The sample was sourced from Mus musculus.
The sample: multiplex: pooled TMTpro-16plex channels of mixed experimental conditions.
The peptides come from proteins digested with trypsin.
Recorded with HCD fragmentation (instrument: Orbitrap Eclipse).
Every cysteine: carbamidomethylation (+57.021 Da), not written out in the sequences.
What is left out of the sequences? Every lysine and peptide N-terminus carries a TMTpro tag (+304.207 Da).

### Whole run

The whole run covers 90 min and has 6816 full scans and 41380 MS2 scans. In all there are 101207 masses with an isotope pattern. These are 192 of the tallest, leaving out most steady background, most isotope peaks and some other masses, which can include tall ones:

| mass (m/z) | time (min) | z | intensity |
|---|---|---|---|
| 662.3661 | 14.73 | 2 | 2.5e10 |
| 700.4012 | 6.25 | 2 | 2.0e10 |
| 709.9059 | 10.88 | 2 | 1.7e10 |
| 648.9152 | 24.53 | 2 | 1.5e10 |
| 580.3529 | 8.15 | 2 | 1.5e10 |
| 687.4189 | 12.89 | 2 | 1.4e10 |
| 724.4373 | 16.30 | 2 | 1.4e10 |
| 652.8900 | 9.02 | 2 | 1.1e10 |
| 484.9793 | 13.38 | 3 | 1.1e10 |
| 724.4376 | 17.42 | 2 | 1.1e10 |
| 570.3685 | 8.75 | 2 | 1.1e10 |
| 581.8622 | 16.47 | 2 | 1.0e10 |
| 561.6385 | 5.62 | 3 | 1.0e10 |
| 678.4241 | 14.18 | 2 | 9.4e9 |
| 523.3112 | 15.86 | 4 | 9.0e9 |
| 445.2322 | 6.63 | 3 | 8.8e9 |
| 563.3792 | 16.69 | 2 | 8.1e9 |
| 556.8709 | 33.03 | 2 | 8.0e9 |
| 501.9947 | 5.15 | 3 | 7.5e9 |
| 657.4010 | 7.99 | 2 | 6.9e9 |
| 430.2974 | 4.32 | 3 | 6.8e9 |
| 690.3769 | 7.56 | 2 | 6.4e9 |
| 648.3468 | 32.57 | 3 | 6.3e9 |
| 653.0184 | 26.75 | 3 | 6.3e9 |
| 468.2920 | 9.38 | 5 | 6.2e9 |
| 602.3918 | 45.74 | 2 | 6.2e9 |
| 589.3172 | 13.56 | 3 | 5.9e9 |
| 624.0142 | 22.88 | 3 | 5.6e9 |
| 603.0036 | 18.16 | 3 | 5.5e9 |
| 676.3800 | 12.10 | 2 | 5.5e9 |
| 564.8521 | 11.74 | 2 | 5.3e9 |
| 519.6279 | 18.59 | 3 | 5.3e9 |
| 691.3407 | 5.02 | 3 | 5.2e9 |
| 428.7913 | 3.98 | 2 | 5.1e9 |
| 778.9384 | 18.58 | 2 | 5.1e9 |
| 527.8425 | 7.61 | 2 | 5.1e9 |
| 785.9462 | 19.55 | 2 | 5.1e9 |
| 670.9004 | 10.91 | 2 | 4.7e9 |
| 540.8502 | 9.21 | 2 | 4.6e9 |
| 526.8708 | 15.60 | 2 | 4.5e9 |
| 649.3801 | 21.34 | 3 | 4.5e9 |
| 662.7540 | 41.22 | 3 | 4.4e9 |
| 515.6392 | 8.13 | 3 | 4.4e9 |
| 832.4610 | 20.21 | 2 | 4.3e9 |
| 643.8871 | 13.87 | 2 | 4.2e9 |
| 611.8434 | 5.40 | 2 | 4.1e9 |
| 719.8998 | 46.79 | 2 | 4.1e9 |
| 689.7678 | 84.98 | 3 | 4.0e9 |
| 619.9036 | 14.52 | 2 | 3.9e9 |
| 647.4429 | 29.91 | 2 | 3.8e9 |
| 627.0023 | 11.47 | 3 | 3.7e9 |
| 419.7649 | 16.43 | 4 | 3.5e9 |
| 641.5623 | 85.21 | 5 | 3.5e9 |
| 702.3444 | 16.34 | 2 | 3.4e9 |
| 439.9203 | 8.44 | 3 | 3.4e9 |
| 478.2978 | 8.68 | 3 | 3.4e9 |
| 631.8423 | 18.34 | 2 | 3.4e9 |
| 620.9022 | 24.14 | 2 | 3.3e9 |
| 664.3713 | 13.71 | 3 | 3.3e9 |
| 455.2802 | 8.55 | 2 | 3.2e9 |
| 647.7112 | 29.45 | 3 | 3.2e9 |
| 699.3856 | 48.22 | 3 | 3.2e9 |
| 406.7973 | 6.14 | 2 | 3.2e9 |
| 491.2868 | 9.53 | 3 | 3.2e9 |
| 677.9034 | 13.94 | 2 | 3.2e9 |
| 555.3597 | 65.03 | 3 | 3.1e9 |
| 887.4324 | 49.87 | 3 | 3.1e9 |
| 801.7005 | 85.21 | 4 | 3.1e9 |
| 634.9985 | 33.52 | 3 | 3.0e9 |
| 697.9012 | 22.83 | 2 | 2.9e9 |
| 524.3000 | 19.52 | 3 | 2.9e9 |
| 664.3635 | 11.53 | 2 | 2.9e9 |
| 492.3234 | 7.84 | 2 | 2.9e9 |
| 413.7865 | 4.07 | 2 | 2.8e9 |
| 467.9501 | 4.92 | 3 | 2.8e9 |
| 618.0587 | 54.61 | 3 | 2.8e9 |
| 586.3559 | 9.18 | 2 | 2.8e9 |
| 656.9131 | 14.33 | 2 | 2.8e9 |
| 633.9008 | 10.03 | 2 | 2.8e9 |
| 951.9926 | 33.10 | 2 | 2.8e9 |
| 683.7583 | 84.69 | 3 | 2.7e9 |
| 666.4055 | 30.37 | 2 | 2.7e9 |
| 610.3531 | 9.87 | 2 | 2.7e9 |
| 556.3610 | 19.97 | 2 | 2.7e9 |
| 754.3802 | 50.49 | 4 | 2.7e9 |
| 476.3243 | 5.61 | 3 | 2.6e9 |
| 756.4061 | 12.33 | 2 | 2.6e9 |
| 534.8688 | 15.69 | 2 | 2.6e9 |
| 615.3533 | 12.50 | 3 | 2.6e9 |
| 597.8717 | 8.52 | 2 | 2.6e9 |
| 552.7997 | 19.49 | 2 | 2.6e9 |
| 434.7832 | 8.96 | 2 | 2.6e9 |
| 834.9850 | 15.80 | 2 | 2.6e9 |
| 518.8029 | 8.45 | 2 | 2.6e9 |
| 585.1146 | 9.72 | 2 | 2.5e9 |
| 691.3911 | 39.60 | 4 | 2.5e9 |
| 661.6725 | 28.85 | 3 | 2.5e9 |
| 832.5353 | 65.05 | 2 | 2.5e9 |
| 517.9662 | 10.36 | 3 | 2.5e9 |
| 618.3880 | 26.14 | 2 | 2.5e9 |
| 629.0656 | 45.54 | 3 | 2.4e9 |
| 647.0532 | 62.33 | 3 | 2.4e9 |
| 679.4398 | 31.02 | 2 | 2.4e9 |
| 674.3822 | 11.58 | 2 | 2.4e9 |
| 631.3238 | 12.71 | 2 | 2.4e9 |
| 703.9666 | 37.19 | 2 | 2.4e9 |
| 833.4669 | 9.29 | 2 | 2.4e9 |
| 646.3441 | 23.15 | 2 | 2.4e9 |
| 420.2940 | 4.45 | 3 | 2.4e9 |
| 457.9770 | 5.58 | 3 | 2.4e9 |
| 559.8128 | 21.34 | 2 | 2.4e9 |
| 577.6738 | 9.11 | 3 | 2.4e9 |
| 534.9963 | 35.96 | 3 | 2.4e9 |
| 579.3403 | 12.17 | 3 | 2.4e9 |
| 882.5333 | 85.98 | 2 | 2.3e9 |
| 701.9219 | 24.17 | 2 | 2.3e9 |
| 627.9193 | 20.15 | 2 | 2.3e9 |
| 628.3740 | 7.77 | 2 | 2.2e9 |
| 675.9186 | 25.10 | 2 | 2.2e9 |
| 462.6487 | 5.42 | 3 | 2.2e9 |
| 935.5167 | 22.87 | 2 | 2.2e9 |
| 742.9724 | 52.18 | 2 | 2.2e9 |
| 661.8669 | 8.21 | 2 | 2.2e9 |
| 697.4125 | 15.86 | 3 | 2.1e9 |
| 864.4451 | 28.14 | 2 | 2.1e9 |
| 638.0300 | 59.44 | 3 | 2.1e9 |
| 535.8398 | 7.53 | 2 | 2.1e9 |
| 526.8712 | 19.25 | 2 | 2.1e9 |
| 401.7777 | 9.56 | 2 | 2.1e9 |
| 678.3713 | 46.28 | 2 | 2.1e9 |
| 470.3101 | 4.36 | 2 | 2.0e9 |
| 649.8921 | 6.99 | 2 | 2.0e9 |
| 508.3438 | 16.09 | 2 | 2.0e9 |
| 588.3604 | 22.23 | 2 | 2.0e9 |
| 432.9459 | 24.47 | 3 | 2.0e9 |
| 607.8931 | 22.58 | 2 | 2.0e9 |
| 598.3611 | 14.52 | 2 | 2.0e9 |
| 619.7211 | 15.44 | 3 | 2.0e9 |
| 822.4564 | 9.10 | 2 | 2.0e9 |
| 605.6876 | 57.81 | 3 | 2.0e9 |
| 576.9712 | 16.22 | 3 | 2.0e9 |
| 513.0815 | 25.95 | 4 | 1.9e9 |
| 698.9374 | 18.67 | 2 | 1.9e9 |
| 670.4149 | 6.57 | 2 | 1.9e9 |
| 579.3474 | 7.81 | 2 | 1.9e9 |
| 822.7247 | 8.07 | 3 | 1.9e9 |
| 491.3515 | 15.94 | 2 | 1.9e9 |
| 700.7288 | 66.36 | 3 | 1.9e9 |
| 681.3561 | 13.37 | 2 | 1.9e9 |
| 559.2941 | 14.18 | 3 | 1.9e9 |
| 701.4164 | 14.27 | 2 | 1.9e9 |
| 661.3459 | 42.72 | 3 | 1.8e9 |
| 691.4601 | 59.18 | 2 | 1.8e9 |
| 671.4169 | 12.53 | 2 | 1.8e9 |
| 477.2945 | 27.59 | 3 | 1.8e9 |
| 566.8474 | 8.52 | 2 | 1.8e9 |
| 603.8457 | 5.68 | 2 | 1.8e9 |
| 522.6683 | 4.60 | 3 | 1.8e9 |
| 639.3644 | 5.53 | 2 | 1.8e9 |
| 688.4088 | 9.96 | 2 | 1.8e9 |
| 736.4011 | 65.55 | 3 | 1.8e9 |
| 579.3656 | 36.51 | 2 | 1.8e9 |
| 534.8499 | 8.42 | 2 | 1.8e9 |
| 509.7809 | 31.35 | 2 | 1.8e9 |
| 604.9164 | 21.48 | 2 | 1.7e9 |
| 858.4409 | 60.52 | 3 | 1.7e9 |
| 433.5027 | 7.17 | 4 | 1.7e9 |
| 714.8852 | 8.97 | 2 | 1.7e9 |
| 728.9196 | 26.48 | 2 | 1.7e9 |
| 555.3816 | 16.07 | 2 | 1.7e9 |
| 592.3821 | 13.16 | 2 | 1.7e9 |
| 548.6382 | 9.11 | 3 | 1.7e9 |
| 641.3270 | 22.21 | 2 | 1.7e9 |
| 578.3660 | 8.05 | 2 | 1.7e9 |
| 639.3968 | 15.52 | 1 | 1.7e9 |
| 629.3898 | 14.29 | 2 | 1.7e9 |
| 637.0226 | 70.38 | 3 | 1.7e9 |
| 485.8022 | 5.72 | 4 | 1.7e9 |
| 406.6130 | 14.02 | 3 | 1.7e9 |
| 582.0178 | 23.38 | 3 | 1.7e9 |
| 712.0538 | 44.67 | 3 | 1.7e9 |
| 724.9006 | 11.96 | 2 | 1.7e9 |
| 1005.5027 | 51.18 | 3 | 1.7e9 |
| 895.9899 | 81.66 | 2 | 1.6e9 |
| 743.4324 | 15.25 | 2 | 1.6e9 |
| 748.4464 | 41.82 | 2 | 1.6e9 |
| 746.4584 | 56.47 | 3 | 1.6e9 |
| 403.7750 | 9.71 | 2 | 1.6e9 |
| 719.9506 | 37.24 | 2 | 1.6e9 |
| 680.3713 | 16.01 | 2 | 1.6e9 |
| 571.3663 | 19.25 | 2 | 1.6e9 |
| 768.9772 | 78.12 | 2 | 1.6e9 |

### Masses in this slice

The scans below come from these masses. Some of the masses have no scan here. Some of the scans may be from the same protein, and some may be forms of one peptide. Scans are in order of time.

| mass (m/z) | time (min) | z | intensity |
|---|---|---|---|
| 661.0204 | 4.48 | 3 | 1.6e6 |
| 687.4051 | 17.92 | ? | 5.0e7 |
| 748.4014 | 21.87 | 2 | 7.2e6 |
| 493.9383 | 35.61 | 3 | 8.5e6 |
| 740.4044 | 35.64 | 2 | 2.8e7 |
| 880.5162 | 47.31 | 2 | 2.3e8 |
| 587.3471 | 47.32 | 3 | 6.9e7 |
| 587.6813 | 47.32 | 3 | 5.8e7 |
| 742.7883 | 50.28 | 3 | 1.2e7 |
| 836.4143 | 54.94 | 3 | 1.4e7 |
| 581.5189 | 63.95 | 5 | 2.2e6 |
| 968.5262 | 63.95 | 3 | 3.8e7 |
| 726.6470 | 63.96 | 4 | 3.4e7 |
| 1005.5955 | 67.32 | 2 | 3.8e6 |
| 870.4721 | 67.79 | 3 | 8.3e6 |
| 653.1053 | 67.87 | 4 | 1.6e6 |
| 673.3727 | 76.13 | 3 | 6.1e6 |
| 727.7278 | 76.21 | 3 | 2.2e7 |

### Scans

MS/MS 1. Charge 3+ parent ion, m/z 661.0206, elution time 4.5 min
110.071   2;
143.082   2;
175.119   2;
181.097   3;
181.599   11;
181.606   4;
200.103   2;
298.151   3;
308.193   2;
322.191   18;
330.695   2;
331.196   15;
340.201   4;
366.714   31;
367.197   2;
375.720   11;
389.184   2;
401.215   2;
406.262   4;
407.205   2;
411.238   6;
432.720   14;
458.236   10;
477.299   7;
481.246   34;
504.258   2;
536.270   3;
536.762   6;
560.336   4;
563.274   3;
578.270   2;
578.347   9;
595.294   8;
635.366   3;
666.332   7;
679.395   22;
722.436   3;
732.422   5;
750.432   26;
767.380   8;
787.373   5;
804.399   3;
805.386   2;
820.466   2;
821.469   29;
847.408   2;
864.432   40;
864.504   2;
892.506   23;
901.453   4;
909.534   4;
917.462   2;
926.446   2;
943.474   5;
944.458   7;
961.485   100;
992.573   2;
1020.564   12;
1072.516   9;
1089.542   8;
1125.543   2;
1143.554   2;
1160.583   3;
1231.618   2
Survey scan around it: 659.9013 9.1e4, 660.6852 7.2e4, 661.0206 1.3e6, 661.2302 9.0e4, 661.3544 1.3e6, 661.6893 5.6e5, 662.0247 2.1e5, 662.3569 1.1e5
Marked peaks: 175.119 = y1+, 401.215 = y3+, 458.236 = y4+, 595.294 = y5+, 298.151 = y5++, 666.332 = y6+, 767.380 = y7+, 864.432 = y8+, 432.720 = y8++, 961.485 = y9+, 481.246 = y9++, 1089.542 = y10+, 1160.583 = y11+, 1231.618 = y12+, 406.262 = b1+, 477.299 = b2+, 578.347 = b3+, 679.395 = b4+, 750.432 = b5+, 821.469 = b6+, 892.506 = b7+, 1020.564 = b8+, 578.270 = y5-NH3+, 847.408 = y8-NH3+, 943.474 = y9-H2O+, 944.458 = y9-NH3+, 1072.516 = y10-NH3+, 536.270 = y10-H2O++, 536.762 = y10-NH3++, 1143.554 = y11-NH3+, 560.336 = b3-H2O+, 732.422 = b5-H2O+, 722.436 = a5+, 992.573 = a8+, 143.082 = AA internal, 200.103 = AQ internal, 367.197 = PPTA internal, 407.205 = PTAH internal, 504.258 = PPTAH internal, 110.071 = immonium H
Leading candidate: TATTAAAQPPTAHGPER
How sure: almost certain, 99%

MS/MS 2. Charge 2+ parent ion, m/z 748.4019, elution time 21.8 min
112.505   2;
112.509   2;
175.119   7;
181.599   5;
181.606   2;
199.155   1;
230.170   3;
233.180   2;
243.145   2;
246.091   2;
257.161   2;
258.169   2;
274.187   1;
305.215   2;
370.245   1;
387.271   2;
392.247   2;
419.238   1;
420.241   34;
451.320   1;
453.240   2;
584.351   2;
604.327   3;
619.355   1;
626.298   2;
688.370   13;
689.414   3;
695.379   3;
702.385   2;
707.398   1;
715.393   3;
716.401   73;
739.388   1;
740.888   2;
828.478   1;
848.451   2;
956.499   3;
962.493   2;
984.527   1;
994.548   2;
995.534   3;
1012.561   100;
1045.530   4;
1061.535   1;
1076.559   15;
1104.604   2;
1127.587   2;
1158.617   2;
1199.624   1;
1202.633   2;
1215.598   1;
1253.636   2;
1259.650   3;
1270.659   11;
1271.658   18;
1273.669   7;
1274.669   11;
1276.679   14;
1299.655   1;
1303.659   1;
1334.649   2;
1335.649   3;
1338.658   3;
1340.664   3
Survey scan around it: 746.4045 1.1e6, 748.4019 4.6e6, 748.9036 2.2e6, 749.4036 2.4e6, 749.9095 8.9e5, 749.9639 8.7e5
Marked peaks: 175.119 = y1+, 274.187 = y2+, 387.271 = y3+, 1076.559 = y10+, 420.241 = b1+, 604.327 = b3+, 848.451 = b5+, 962.493 = b7+, 257.161 = y2-NH3+, 370.245 = y3-NH3+, 584.351 = y6-CH4SO+, 715.393 = y7-CH4SO+, 828.478 = y8-CH4SO+, 1012.561 = y10-CH4SO+, 1045.530 = b8-CH4SO+, 1158.617 = b9-CH4SO+, 1303.659 = b10-H2O+, 392.247 = a1+, 716.401 = p-CH4SO++, 739.388 = p-H2O++, 305.215 = intact tag
Leading candidate: DPSIMGGM(+15.99)IVR
How sure: almost certain, 98%

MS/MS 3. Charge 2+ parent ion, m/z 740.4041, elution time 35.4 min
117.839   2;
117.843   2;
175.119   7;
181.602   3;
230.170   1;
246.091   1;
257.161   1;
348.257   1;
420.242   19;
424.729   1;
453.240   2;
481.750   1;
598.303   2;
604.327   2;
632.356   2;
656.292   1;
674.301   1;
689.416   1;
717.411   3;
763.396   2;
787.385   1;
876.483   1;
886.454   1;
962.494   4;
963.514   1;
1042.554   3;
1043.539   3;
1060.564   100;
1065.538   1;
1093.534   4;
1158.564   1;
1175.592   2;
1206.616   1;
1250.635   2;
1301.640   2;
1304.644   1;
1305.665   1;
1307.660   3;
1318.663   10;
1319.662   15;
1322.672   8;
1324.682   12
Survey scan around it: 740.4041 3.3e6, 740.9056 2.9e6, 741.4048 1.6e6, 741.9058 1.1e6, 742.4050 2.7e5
Against scan 2, this peptide measures about 16.00 Da lighter. Recurring here: that scan's b1+, b3+, b7+ and y1+. Shifted by that mass: scan 2's y10+ to 1060.564.
Marked peaks: 175.119 = y1+, 632.356 = y6+, 763.396 = y7+, 876.483 = y8+, 963.514 = y9+, 1060.564 = y10+, 420.242 = b1+, 604.327 = b3+, 717.411 = b4+, 962.494 = b7+, 1093.534 = b8+, 1206.616 = b9+, 257.161 = y2-NH3+, 1042.554 = y10-H2O+, 1043.539 = y10-NH3+, 689.416 = a4+, 1065.538 = a8+, 246.091 = MGG internal
Leading candidate: DPSIMGGMIVR
How sure: almost certain, 99%

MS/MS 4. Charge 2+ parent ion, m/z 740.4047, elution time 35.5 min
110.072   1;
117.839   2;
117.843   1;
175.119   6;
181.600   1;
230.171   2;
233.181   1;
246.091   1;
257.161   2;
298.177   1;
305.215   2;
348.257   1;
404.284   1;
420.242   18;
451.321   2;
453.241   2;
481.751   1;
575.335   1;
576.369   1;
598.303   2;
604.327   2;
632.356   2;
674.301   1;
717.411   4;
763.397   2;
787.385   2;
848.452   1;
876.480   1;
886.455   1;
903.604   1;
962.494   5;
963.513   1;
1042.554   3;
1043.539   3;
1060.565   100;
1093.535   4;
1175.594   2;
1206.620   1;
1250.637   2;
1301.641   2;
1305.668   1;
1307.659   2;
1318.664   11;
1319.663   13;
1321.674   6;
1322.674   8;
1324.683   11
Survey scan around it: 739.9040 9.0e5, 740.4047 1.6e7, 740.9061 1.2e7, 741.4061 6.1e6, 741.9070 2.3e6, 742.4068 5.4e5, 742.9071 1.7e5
Same precursor as scan 3 and at about the same time. Shared peaks include that scan's b8+, b9+, y1+, y6+, y7+, y8+, y9+ and y10+.
Marked peaks: 175.119 = y1+, 575.335 = y5+, 632.356 = y6+, 763.397 = y7+, 876.480 = y8+, 963.513 = y9+, 1060.565 = y10+, 420.242 = b1+, 604.327 = b3+, 717.411 = b4+, 848.452 = b5+, 962.494 = b7+, 1093.535 = b8+, 1206.620 = b9+, 257.161 = y2-NH3+, 1042.554 = y10-H2O+, 1043.539 = y10-NH3+, 246.091 = MGG internal, 298.177 = PSI internal, 305.215 = intact tag
Leading candidate: DPSIMGGMIVR
How sure: almost certain, 99%

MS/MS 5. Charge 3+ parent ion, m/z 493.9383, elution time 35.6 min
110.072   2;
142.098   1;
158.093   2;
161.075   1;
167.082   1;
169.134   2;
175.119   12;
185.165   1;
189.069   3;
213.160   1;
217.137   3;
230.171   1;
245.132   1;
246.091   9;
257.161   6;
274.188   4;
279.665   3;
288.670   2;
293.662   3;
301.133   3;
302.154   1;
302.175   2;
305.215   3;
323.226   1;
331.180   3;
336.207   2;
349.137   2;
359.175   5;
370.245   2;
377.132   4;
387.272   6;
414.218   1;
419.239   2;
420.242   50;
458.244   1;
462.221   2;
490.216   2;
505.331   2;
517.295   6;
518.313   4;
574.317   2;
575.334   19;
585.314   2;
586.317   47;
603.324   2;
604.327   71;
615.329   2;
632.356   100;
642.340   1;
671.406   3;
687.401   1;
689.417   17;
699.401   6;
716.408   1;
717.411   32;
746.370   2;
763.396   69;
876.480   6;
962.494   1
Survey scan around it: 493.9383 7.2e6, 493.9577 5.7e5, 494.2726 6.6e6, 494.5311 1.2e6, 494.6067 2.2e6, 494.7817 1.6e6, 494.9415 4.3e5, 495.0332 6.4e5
Same neutral mass as scan 3, in a different charge state and at about the same time. The peaks in common include scan 3's b1+, b3+, b4+, b7+, y1+, y6+, y7+ and y8+.
Marked peaks: 175.119 = y1+, 274.188 = y2+, 387.272 = y3+, 518.313 = y4+, 575.334 = y5+, 632.356 = y6+, 763.396 = y7+, 876.480 = y8+, 420.242 = b1+, 517.295 = b2+, 604.327 = b3+, 717.411 = b4+, 962.494 = b7+, 158.093 = y1-NH3+, 257.161 = y2-NH3+, 370.245 = y3-NH3+, 615.329 = y6-NH3+, 746.370 = y7-NH3+, 586.317 = b3-H2O+, 699.401 = b4-H2O+, 689.417 = a4+, 161.075 = MG-CO internal, 185.165 = IV-CO internal, 189.069 = MG internal, 213.160 = IV internal, 217.137 = IM-CO internal, 245.132 = IM internal, 246.091 = MGG internal, 302.154 = IMG internal, 359.175 = IMGG internal, 377.132 = MGGM internal, 305.215 = intact tag
Leading candidate: DPSIMGGMIVR
How sure: almost certain, 99%

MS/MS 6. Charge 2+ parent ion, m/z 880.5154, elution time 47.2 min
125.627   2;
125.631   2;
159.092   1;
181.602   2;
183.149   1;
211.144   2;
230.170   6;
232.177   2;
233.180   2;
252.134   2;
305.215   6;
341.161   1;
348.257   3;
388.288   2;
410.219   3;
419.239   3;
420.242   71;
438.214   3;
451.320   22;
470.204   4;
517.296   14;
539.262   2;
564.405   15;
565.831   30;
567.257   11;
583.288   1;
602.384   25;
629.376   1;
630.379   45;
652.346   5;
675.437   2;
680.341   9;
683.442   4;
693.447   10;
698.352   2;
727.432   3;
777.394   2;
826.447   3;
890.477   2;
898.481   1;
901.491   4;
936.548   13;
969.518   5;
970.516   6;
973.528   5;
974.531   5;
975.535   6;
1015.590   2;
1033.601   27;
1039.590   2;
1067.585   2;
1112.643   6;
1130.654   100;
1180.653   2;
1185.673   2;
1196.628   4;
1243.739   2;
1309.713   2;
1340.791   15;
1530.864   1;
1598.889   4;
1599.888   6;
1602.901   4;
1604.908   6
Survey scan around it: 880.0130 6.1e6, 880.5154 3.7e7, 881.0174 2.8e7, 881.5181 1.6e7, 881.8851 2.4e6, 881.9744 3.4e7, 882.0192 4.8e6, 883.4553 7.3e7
Marked peaks: 451.320 = y1+, 564.405 = y2+, 693.447 = y3+, 936.548 = y5+, 1033.601 = y6+, 1130.654 = y7+, 565.831 = y7++, 1243.739 = y8+, 1340.791 = y9+, 420.242 = b1+, 517.296 = b2+, 630.379 = b3+, 727.432 = b4+, 1067.585 = b7+, 1196.628 = b8+, 1309.713 = b9+, 675.437 = y3-H2O+, 1015.590 = y6-H2O+, 1112.643 = y7-H2O+, 602.384 = a3+, 1039.590 = a7+, 183.149 = PL-CO internal, 211.144 = PL internal, 252.134 = PPG internal, 341.161 = PGW internal, 438.214 = PPGW internal, 470.204 = PGWE internal, 567.257 = PPGWE internal, 583.288 = PGWEI internal, 680.341 = PPGWEI internal, 159.092 = immonium W, 305.215 = intact tag
Leading candidate: DPLPPGWEIK
How sure: almost certain, 99%

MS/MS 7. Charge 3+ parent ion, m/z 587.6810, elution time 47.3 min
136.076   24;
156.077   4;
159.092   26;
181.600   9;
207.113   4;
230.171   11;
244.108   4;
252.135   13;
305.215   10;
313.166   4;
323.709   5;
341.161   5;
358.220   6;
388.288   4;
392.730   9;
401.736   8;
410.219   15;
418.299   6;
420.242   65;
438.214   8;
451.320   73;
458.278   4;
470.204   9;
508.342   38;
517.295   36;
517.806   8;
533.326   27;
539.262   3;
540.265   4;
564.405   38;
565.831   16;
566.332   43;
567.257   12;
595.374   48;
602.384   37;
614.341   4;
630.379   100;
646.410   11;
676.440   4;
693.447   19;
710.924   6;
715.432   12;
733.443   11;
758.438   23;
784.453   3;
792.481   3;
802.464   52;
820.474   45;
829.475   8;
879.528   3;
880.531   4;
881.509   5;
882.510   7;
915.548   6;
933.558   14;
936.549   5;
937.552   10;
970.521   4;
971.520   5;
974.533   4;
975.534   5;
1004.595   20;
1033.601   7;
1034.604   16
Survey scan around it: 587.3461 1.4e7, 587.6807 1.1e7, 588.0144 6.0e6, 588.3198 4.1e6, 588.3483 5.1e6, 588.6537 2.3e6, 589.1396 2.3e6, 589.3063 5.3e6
Marked peaks: 451.320 = y1+, 564.405 = y2+, 693.447 = y3+, 879.528 = y4+, 936.549 = y5+, 1033.601 = y6+, 565.831 = y7++, 420.242 = b1+, 517.295 = b2+, 630.379 = b3+, 881.509 = b6+, 602.384 = a3+, 244.108 = GW internal, 252.135 = PPG internal, 341.161 = PGW internal, 438.214 = PPGW internal, 470.204 = PGWE internal, 567.257 = PPGWE internal, 159.092 = immonium W, 305.215 = intact tag, 566.332 = y7++ isotope, 880.531 = y4+ isotope, 882.510 = b6+ isotope, 937.552 = y5+ isotope, 1034.604 = y6+ isotope
Leading candidate: DPLPPGWEIK with an M+1 precursor
How sure: almost certain, 99%

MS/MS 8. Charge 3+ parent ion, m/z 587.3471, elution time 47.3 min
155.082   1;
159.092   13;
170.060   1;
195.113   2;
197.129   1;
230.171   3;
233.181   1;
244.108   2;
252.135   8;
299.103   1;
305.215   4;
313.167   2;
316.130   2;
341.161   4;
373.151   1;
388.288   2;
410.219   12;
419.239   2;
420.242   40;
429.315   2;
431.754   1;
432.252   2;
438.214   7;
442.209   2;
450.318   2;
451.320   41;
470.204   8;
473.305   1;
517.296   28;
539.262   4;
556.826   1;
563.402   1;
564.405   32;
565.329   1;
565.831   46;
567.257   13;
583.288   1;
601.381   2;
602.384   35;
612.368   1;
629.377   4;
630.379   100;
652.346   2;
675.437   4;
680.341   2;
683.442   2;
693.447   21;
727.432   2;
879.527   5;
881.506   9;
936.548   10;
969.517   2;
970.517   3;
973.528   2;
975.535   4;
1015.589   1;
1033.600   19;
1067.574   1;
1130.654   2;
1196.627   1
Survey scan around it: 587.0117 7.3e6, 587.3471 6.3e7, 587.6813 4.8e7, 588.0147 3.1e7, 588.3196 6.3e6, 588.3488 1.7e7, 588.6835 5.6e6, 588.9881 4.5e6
The same neutral mass as scan 6, in a different charge state and at about the same time. Shared peaks include scan 6's b8+, y1+, y2+, y3+, y5+, y6+, y7+ and y7++.
Marked peaks: 451.320 = y1+, 564.405 = y2+, 693.447 = y3+, 879.527 = y4+, 936.548 = y5+, 1033.600 = y6+, 1130.654 = y7+, 565.831 = y7++, 420.242 = b1+, 517.296 = b2+, 630.379 = b3+, 727.432 = b4+, 881.506 = b6+, 1196.627 = b8+, 675.437 = y3-H2O+, 431.754 = y4-NH3++, 1015.589 = y6-H2O+, 556.826 = y7-H2O++, 612.368 = b3-H2O+, 602.384 = a3+, 155.082 = PG internal, 195.113 = PP internal, 244.108 = GW internal, 252.135 = PPG internal, 316.130 = WE internal, 341.161 = PGW internal, 373.151 = GWE internal, 438.214 = PPGW internal, 470.204 = PGWE internal, 567.257 = PPGWE internal, 583.288 = PGWEI internal, 680.341 = PPGWEI internal, 159.092 = immonium W, 305.215 = intact tag
Leading candidate: DPLPPGWEIK
How sure: almost certain, 99%

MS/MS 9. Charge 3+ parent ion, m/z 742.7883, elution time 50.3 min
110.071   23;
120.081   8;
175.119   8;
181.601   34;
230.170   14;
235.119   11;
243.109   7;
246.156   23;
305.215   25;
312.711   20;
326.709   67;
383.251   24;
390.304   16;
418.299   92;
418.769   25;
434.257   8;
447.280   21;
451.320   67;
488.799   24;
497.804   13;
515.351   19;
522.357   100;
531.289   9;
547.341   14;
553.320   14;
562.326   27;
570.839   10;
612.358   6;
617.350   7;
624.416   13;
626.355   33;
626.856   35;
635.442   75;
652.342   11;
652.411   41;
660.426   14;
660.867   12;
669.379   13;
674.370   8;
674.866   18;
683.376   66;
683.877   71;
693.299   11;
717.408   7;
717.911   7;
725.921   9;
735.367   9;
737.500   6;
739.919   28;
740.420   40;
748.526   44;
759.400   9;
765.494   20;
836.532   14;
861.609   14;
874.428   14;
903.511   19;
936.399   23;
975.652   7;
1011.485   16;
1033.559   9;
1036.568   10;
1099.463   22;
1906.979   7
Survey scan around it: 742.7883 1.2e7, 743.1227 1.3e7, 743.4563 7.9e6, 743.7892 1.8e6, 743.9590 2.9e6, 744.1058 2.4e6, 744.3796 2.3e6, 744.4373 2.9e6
Marked peaks: 451.320 = y1+, 522.357 = y2+, 635.442 = y3+, 748.526 = y4+, 861.609 = y5+, 975.652 = y6+, 418.299 = b1+, 515.351 = b2+, 652.411 = b3+, 326.709 = b3++, 765.494 = b4+, 383.251 = b4++, 836.532 = b5+, 418.769 = b5++, 447.280 = b6++, 497.804 = b7++, 562.326 = b8++, 626.355 = b9++, 683.376 = b10++, 739.919 = b11++, 488.799 = b7-H2O++, 553.320 = b8-H2O++, 617.350 = b9-H2O++, 674.370 = b10-H2O++, 674.866 = b10-NH3++, 390.304 = a1+, 624.416 = a3+, 737.500 = a4+, 235.119 = PH internal, 243.109 = QN internal, 110.071 = immonium H, 305.215 = intact tag, 626.856 = b9++ isotope, 683.877 = b10++ isotope, 740.420 = b11++ isotope
Leading candidate: LPHLAGTEQNLLLAK
How sure: almost certain, 99%

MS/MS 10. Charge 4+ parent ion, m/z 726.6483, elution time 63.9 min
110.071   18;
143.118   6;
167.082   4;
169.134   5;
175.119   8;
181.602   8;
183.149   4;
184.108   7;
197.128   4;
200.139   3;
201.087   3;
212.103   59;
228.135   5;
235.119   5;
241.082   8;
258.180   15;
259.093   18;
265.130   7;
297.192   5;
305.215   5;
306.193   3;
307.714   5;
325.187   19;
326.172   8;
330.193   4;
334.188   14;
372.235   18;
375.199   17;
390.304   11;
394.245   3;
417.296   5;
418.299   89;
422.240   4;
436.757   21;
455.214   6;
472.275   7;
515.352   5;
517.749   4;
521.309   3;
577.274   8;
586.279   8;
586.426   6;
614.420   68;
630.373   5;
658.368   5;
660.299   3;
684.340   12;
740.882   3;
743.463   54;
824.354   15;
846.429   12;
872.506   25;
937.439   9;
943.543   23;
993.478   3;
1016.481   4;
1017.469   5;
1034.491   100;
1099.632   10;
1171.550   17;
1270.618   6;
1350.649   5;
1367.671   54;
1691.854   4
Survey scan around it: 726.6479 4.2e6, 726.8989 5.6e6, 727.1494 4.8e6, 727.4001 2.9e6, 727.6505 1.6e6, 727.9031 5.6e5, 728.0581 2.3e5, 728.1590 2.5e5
Marked peaks: 175.119 = y1+, 375.199 = y3+, 824.354 = y7+, 937.439 = y8+, 1034.491 = y9+, 517.749 = y9++, 1171.550 = y10+, 586.279 = y10++, 1270.618 = y11+, 1367.671 = y12+, 684.340 = y12++, 740.882 = y13++, 1691.854 = y15+, 846.429 = y15++, 418.299 = b1+, 515.352 = b2+, 614.420 = b3+, 743.463 = b4+, 872.506 = b5+, 943.543 = b6+, 1099.632 = b8+, 1016.481 = y9-H2O+, 1017.469 = y9-NH3+, 577.274 = y10-H2O++, 1350.649 = y12-NH3+, 390.304 = a1+, 586.426 = a3+, 169.134 = PV-CO internal, 184.108 = PN-CO internal, 197.128 = PV internal, 200.139 = NI-CO internal, 201.087 = EA internal, 212.103 = PN internal, 228.135 = NI internal, 235.119 = HP internal, 241.082 = EE-H2O internal, 259.093 = EE internal, 325.187 = IPN internal, 326.172 = PVE internal, 334.188 = PVH internal, 422.240 = PNIP internal, 455.214 = PVEE internal, 521.309 = PNIPV internal, 658.368 = PNIPVH internal, 660.299 = PIGYND internal, 110.071 = immonium H, 305.215 = intact tag
Leading candidate: LPVEEAVGIPNIPVHPIGYNDAER
How sure: almost certain, 99%

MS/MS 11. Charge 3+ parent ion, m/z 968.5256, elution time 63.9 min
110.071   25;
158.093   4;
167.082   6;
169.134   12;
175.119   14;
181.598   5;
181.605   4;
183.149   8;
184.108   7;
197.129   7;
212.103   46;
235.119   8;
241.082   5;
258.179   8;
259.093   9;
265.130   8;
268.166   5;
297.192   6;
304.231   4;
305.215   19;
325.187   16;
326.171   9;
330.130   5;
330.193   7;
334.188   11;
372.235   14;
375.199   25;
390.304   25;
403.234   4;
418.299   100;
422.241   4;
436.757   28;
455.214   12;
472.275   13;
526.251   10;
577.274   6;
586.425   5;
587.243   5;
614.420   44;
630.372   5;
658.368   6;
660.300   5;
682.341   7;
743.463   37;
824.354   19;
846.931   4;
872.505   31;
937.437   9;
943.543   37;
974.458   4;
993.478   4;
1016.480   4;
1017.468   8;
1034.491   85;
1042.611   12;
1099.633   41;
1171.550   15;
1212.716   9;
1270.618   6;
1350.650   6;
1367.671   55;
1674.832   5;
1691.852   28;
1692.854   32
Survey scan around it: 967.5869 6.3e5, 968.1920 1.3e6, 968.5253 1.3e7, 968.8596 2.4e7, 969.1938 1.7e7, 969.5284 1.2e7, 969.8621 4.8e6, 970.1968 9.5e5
The same neutral mass as scan 10, at another charge and at about the same time. Recurring here: that scan's y3+, y7+, y8+, y9+, y10+, y11+, y12+ and y15+.
Marked peaks: 175.119 = y1+, 375.199 = y3+, 824.354 = y7+, 937.437 = y8+, 1034.491 = y9+, 1171.550 = y10+, 1270.618 = y11+, 1367.671 = y12+, 1691.852 = y15+, 418.299 = b1+, 614.420 = b3+, 743.463 = b4+, 872.505 = b5+, 943.543 = b6+, 1042.611 = b7+, 1099.633 = b8+, 1212.716 = b9+, 158.093 = y1-NH3+, 587.243 = y5-NH3+, 1016.480 = y9-H2O+, 1017.468 = y9-NH3+, 577.274 = y10-H2O++, 1350.650 = y12-NH3+, 1674.832 = y15-NH3+, 390.304 = a1+, 586.425 = a3+, 169.134 = PV-CO internal, 184.108 = PN-CO internal, 197.129 = PV internal, 212.103 = PN internal, 235.119 = HP internal, 241.082 = EE-H2O internal, 259.093 = EE internal, 268.166 = GIP internal, 325.187 = IPN internal, 326.171 = PVE internal, 330.130 = EEA internal, 334.188 = PVH internal, 422.241 = PNIP internal, 455.214 = PVEE internal, 526.251 = PVEEA internal, 658.368 = PNIPVH internal, 660.300 = PIGYND internal, 110.071 = immonium H, 305.215 = intact tag, 1692.854 = y15+ isotope
Leading candidate: LPVEEAVGIPNIPVHPIGYNDAER
How sure: almost certain, 99%

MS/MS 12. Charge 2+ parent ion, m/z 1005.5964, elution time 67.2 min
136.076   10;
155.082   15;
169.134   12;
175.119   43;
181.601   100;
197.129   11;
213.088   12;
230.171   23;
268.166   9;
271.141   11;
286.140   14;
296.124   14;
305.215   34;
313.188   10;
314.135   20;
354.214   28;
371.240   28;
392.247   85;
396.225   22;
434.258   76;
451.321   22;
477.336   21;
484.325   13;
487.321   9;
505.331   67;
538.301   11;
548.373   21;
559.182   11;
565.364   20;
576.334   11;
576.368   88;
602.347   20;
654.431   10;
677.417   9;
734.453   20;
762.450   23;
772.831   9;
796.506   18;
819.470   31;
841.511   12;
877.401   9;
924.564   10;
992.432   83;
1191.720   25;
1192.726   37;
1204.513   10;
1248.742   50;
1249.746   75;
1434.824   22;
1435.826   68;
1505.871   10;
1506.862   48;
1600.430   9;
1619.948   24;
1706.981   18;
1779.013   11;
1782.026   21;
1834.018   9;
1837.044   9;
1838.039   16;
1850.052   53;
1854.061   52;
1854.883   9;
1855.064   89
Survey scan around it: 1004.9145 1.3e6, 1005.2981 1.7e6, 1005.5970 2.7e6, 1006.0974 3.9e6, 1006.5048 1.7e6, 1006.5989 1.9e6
Marked peaks: 175.119 = y1+, 371.240 = y3+, 484.325 = y4+, 654.431 = y6+, 796.506 = y8+, 924.564 = y9+, 1191.720 = y12+, 1248.742 = y13+, 1434.824 = y14+, 1505.871 = y15+, 392.247 = b1+, 505.331 = b2+, 576.368 = b3+, 762.450 = b4+, 819.470 = b5+, 354.214 = y3-NH3+, 487.321 = b2-H2O+, 477.336 = a2+, 548.373 = a3+, 734.453 = a4+, 268.166 = PGL internal, 271.141 = QAA internal, 313.188 = LQA internal, 396.225 = PGLQ internal, 538.301 = PGLQAA internal, 305.215 = intact tag, 1192.726 = y12+ isotope, 1249.746 = y13+ isotope
Leading candidate: SLAWGPGLQAAAVLPVR
How sure: almost certain, 99%
Probably mixed in: EPACDDPDTEQAALAAVDYINK (3+, m/z 1005.50): 451.321 = y1+, 565.364 = y2+, 602.347 = b3+, 841.511 = y4+, 877.401 = b5+, 992.432 = b6+, 1204.513 = b8+

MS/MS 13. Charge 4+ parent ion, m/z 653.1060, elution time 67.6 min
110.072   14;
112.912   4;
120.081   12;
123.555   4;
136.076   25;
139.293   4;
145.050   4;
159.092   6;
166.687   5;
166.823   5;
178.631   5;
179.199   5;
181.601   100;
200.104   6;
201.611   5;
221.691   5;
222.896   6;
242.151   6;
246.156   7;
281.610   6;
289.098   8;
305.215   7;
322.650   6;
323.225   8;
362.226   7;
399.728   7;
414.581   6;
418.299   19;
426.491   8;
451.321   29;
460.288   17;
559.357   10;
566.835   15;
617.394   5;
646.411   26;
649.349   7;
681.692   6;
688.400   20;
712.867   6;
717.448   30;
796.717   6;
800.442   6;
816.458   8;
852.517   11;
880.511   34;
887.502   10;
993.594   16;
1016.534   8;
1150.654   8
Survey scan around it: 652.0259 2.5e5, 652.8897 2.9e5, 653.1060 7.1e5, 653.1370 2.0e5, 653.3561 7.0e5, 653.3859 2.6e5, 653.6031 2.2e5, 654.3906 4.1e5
Marked peaks: 246.156 = y2+, 460.288 = y4+, 559.357 = y5+, 688.400 = y6+, 816.458 = y7+, 887.502 = y8+, 1016.534 = y9+, 418.299 = b1+, 646.411 = b3+, 717.448 = b4+, 880.511 = b5+, 993.594 = b6+, 399.728 = y7-H2O++, 852.517 = a5+, 200.104 = QA internal, 242.151 = IQ internal, 289.098 = QC internal, 136.076 = immonium Y, 305.215 = intact tag
Leading candidate: LIDAYIIQCQAEAQEVTIAR
How sure: almost certain, 99%

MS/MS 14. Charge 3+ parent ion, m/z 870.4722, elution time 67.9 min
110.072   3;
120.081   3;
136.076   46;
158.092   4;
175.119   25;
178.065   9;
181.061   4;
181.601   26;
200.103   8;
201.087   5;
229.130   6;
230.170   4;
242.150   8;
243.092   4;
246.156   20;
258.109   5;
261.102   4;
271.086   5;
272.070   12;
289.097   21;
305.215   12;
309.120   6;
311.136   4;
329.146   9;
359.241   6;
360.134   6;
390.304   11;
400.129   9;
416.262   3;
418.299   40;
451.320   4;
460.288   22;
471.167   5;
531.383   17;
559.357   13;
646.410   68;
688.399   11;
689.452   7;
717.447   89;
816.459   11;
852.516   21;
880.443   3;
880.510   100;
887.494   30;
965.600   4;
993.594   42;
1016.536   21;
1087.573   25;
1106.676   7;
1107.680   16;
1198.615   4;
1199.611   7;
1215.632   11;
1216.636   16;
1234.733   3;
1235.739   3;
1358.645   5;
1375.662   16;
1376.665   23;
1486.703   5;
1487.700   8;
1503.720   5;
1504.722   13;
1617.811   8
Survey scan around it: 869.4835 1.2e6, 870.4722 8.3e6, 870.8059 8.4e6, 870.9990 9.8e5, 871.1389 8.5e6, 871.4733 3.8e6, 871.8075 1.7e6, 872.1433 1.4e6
Same neutral mass as scan 13, in a different charge state and at about the same time. Shared peaks include scan 13's b6+, y2+, y4+, y5+, y6+, y7+, y8+ and y9+.
Marked peaks: 175.119 = y1+, 246.156 = y2+, 359.241 = y3+, 460.288 = y4+, 559.357 = y5+, 688.399 = y6+, 816.459 = y7+, 887.494 = y8+, 1016.536 = y9+, 1087.573 = y10+, 1215.632 = y11+, 1375.662 = y12+, 1503.720 = y13+, 418.299 = b1+, 531.383 = b2+, 646.410 = b3+, 717.447 = b4+, 880.510 = b5+, 993.594 = b6+, 1106.676 = b7+, 1234.733 = b8+, 158.092 = y1-NH3+, 229.130 = y2-NH3+, 1198.615 = y11-NH3+, 1358.645 = y12-NH3+, 1486.703 = y13-NH3+, 390.304 = a1+, 689.452 = a4+, 852.516 = a5+, 965.600 = a6+, 200.103 = QA internal, 201.087 = AE internal, 242.150 = IQ internal, 258.109 = QE internal, 261.102 = QC-CO internal, 289.097 = QC internal, 311.136 = QAE-H2O internal, 329.146 = QAE internal, 360.134 = CQA internal, 136.076 = immonium Y, 305.215 = intact tag, 1216.636 = y11+ isotope, 1235.739 = b8+ isotope, 1376.665 = y12+ isotope, 1487.700 = y13-NH3+ isotope
Leading candidate: LIDAYIIQCQAEAQEVTIAR
How sure: almost certain, 99%

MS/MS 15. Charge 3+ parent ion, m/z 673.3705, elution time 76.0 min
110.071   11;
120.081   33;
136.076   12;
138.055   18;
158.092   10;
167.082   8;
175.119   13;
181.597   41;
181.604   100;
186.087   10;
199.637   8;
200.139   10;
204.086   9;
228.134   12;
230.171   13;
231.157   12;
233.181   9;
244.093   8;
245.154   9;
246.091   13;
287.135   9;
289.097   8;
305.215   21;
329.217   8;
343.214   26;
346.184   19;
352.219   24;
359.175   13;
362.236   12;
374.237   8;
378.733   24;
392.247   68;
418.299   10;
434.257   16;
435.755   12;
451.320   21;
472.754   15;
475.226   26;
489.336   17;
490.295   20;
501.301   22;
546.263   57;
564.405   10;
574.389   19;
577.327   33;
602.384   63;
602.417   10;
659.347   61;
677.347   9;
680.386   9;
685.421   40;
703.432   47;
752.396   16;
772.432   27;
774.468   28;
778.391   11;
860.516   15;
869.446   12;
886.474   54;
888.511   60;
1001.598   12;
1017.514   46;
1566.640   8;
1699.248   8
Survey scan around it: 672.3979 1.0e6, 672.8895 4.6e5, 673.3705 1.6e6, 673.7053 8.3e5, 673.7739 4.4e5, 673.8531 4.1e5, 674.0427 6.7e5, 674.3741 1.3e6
Marked peaks: 175.119 = y1+, 346.184 = y3+, 475.226 = y4+, 546.263 = y5+, 659.347 = y6+, 772.432 = y7+, 886.474 = y8+, 1017.514 = y9+, 392.247 = b1+, 602.384 = b3+, 703.432 = b4+, 774.468 = b5+, 888.511 = b6+, 1001.598 = b7+, 158.092 = y1-NH3+, 869.446 = y8-NH3+, 685.421 = b4-H2O+, 574.389 = a3+, 860.516 = a6+, 186.087 = AN internal, 200.139 = NL-CO internal, 228.134 = NL internal, 244.093 = EN internal, 246.091 = MN internal, 287.135 = TAN internal, 359.175 = NLM internal, 305.215 = intact tag
Leading candidate: SPLTANLMNLLAENGR
How sure: almost certain, 99%

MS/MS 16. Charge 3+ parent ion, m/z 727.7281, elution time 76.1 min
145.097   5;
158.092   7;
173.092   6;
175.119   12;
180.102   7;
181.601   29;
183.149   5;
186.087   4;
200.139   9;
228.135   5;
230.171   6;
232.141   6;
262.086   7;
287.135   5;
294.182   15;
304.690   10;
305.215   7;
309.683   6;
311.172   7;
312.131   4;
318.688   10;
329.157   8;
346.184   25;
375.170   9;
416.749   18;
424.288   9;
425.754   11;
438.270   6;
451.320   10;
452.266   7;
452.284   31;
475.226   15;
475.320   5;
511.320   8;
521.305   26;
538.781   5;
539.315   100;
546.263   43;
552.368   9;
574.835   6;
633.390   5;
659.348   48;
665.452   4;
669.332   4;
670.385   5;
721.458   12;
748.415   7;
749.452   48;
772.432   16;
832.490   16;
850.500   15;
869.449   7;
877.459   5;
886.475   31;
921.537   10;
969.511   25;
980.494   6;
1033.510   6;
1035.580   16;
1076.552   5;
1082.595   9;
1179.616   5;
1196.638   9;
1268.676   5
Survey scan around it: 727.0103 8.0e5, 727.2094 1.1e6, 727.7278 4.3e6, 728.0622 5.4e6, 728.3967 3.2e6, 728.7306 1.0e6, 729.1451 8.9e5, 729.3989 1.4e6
Relative to scan 15, the neutral mass is about 163.07 Da heavier. Recurring here: scan 15's y1+, y3+, y4+, y5+, y6+, y7+ and y8+.
Marked peaks: 175.119 = y1+, 232.141 = y2+, 346.184 = y3+, 475.226 = y4+, 546.263 = y5+, 659.348 = y6+, 772.432 = y7+, 886.475 = y8+, 1033.510 = y9+, 452.284 = b1+, 539.315 = b2+, 749.452 = b4+, 850.500 = b5+, 921.537 = b6+, 1035.580 = b7+, 158.092 = y1-NH3+, 329.157 = y3-NH3+, 869.449 = y8-NH3+, 969.511 = y9-CH4SO+, 1082.595 = y10-CH4SO+, 1196.638 = y11-CH4SO+, 521.305 = b2-H2O+, 832.490 = b5-H2O+, 424.288 = a1+, 511.320 = a2+, 721.458 = a4+, 145.097 = TA-CO internal, 173.092 = TA internal, 186.087 = AN internal, 200.139 = NL-CO internal, 228.135 = NL internal, 262.086 = M(+15.99)N internal, 287.135 = TAN internal, 375.170 = NLM(+15.99) internal, 305.215 = intact tag
Leading candidate: FSPLTANLM(+15.99)NLLAENGR
How sure: almost certain, 99%

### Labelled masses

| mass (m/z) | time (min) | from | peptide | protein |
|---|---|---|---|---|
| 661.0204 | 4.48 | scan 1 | TATTAAAQPPTAHGPER | Bag3 |
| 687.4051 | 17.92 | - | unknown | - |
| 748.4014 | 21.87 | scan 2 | DPSIMGGM(+15.99)IVR | Atp5po |
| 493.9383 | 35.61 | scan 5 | DPSIMGGMIVR | Atp5po |
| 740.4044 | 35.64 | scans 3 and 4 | DPSIMGGMIVR | Atp5po |
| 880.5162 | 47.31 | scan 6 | DPLPPGWEIK | Bag3 |
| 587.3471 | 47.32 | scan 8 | DPLPPGWEIK | Bag3 |
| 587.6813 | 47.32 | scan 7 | DPLPPGWEIK with an M+1 precursor | Bag3 |
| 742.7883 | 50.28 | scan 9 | LPHLAGTEQNLLLAK | Naalad2 |
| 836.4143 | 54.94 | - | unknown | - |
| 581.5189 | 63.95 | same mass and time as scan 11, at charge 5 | LPVEEAVGIPNIPVHPIGYNDAER | Naalad2 |
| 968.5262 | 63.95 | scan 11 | LPVEEAVGIPNIPVHPIGYNDAER | Naalad2 |
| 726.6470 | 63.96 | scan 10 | LPVEEAVGIPNIPVHPIGYNDAER | Naalad2 |
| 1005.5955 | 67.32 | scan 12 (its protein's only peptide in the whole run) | SLAWGPGLQAAAVLPVR | Poglut3 (rests on one peptide) |
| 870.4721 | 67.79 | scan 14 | LIDAYIIQCQAEAQEVTIAR | Brox |
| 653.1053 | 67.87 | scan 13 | LIDAYIIQCQAEAQEVTIAR | Brox |
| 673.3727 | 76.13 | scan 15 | SPLTANLMNLLAENGR | Atp5po |
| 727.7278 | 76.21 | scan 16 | FSPLTANLM(+15.99)NLLAENGR | Atp5po |

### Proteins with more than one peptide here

- Scans 1, 6, 7 and 8: 2 peptides of BAG family molecular chaperone regulator 3 (Bag3, Q9JLV1). These scans cover residues 22-31 and 160-176 of its 577 residues.
- Scans 2, 3, 4, 5, 15 and 16: 3 peptides of ATP synthase peripheral stalk subunit OSCP, mitochondrial (Atp5po, Q9DB20). These scans cover residues 101-117 and 178-188 of its 213 residues.
- Scans 9, 10 and 11: 2 peptides of N-acetylated-alpha-linked acidic dipeptidase 2 (Naalad2, Q9CZR2). These scans cover residues 70-84 and 271-294 of its 740 residues.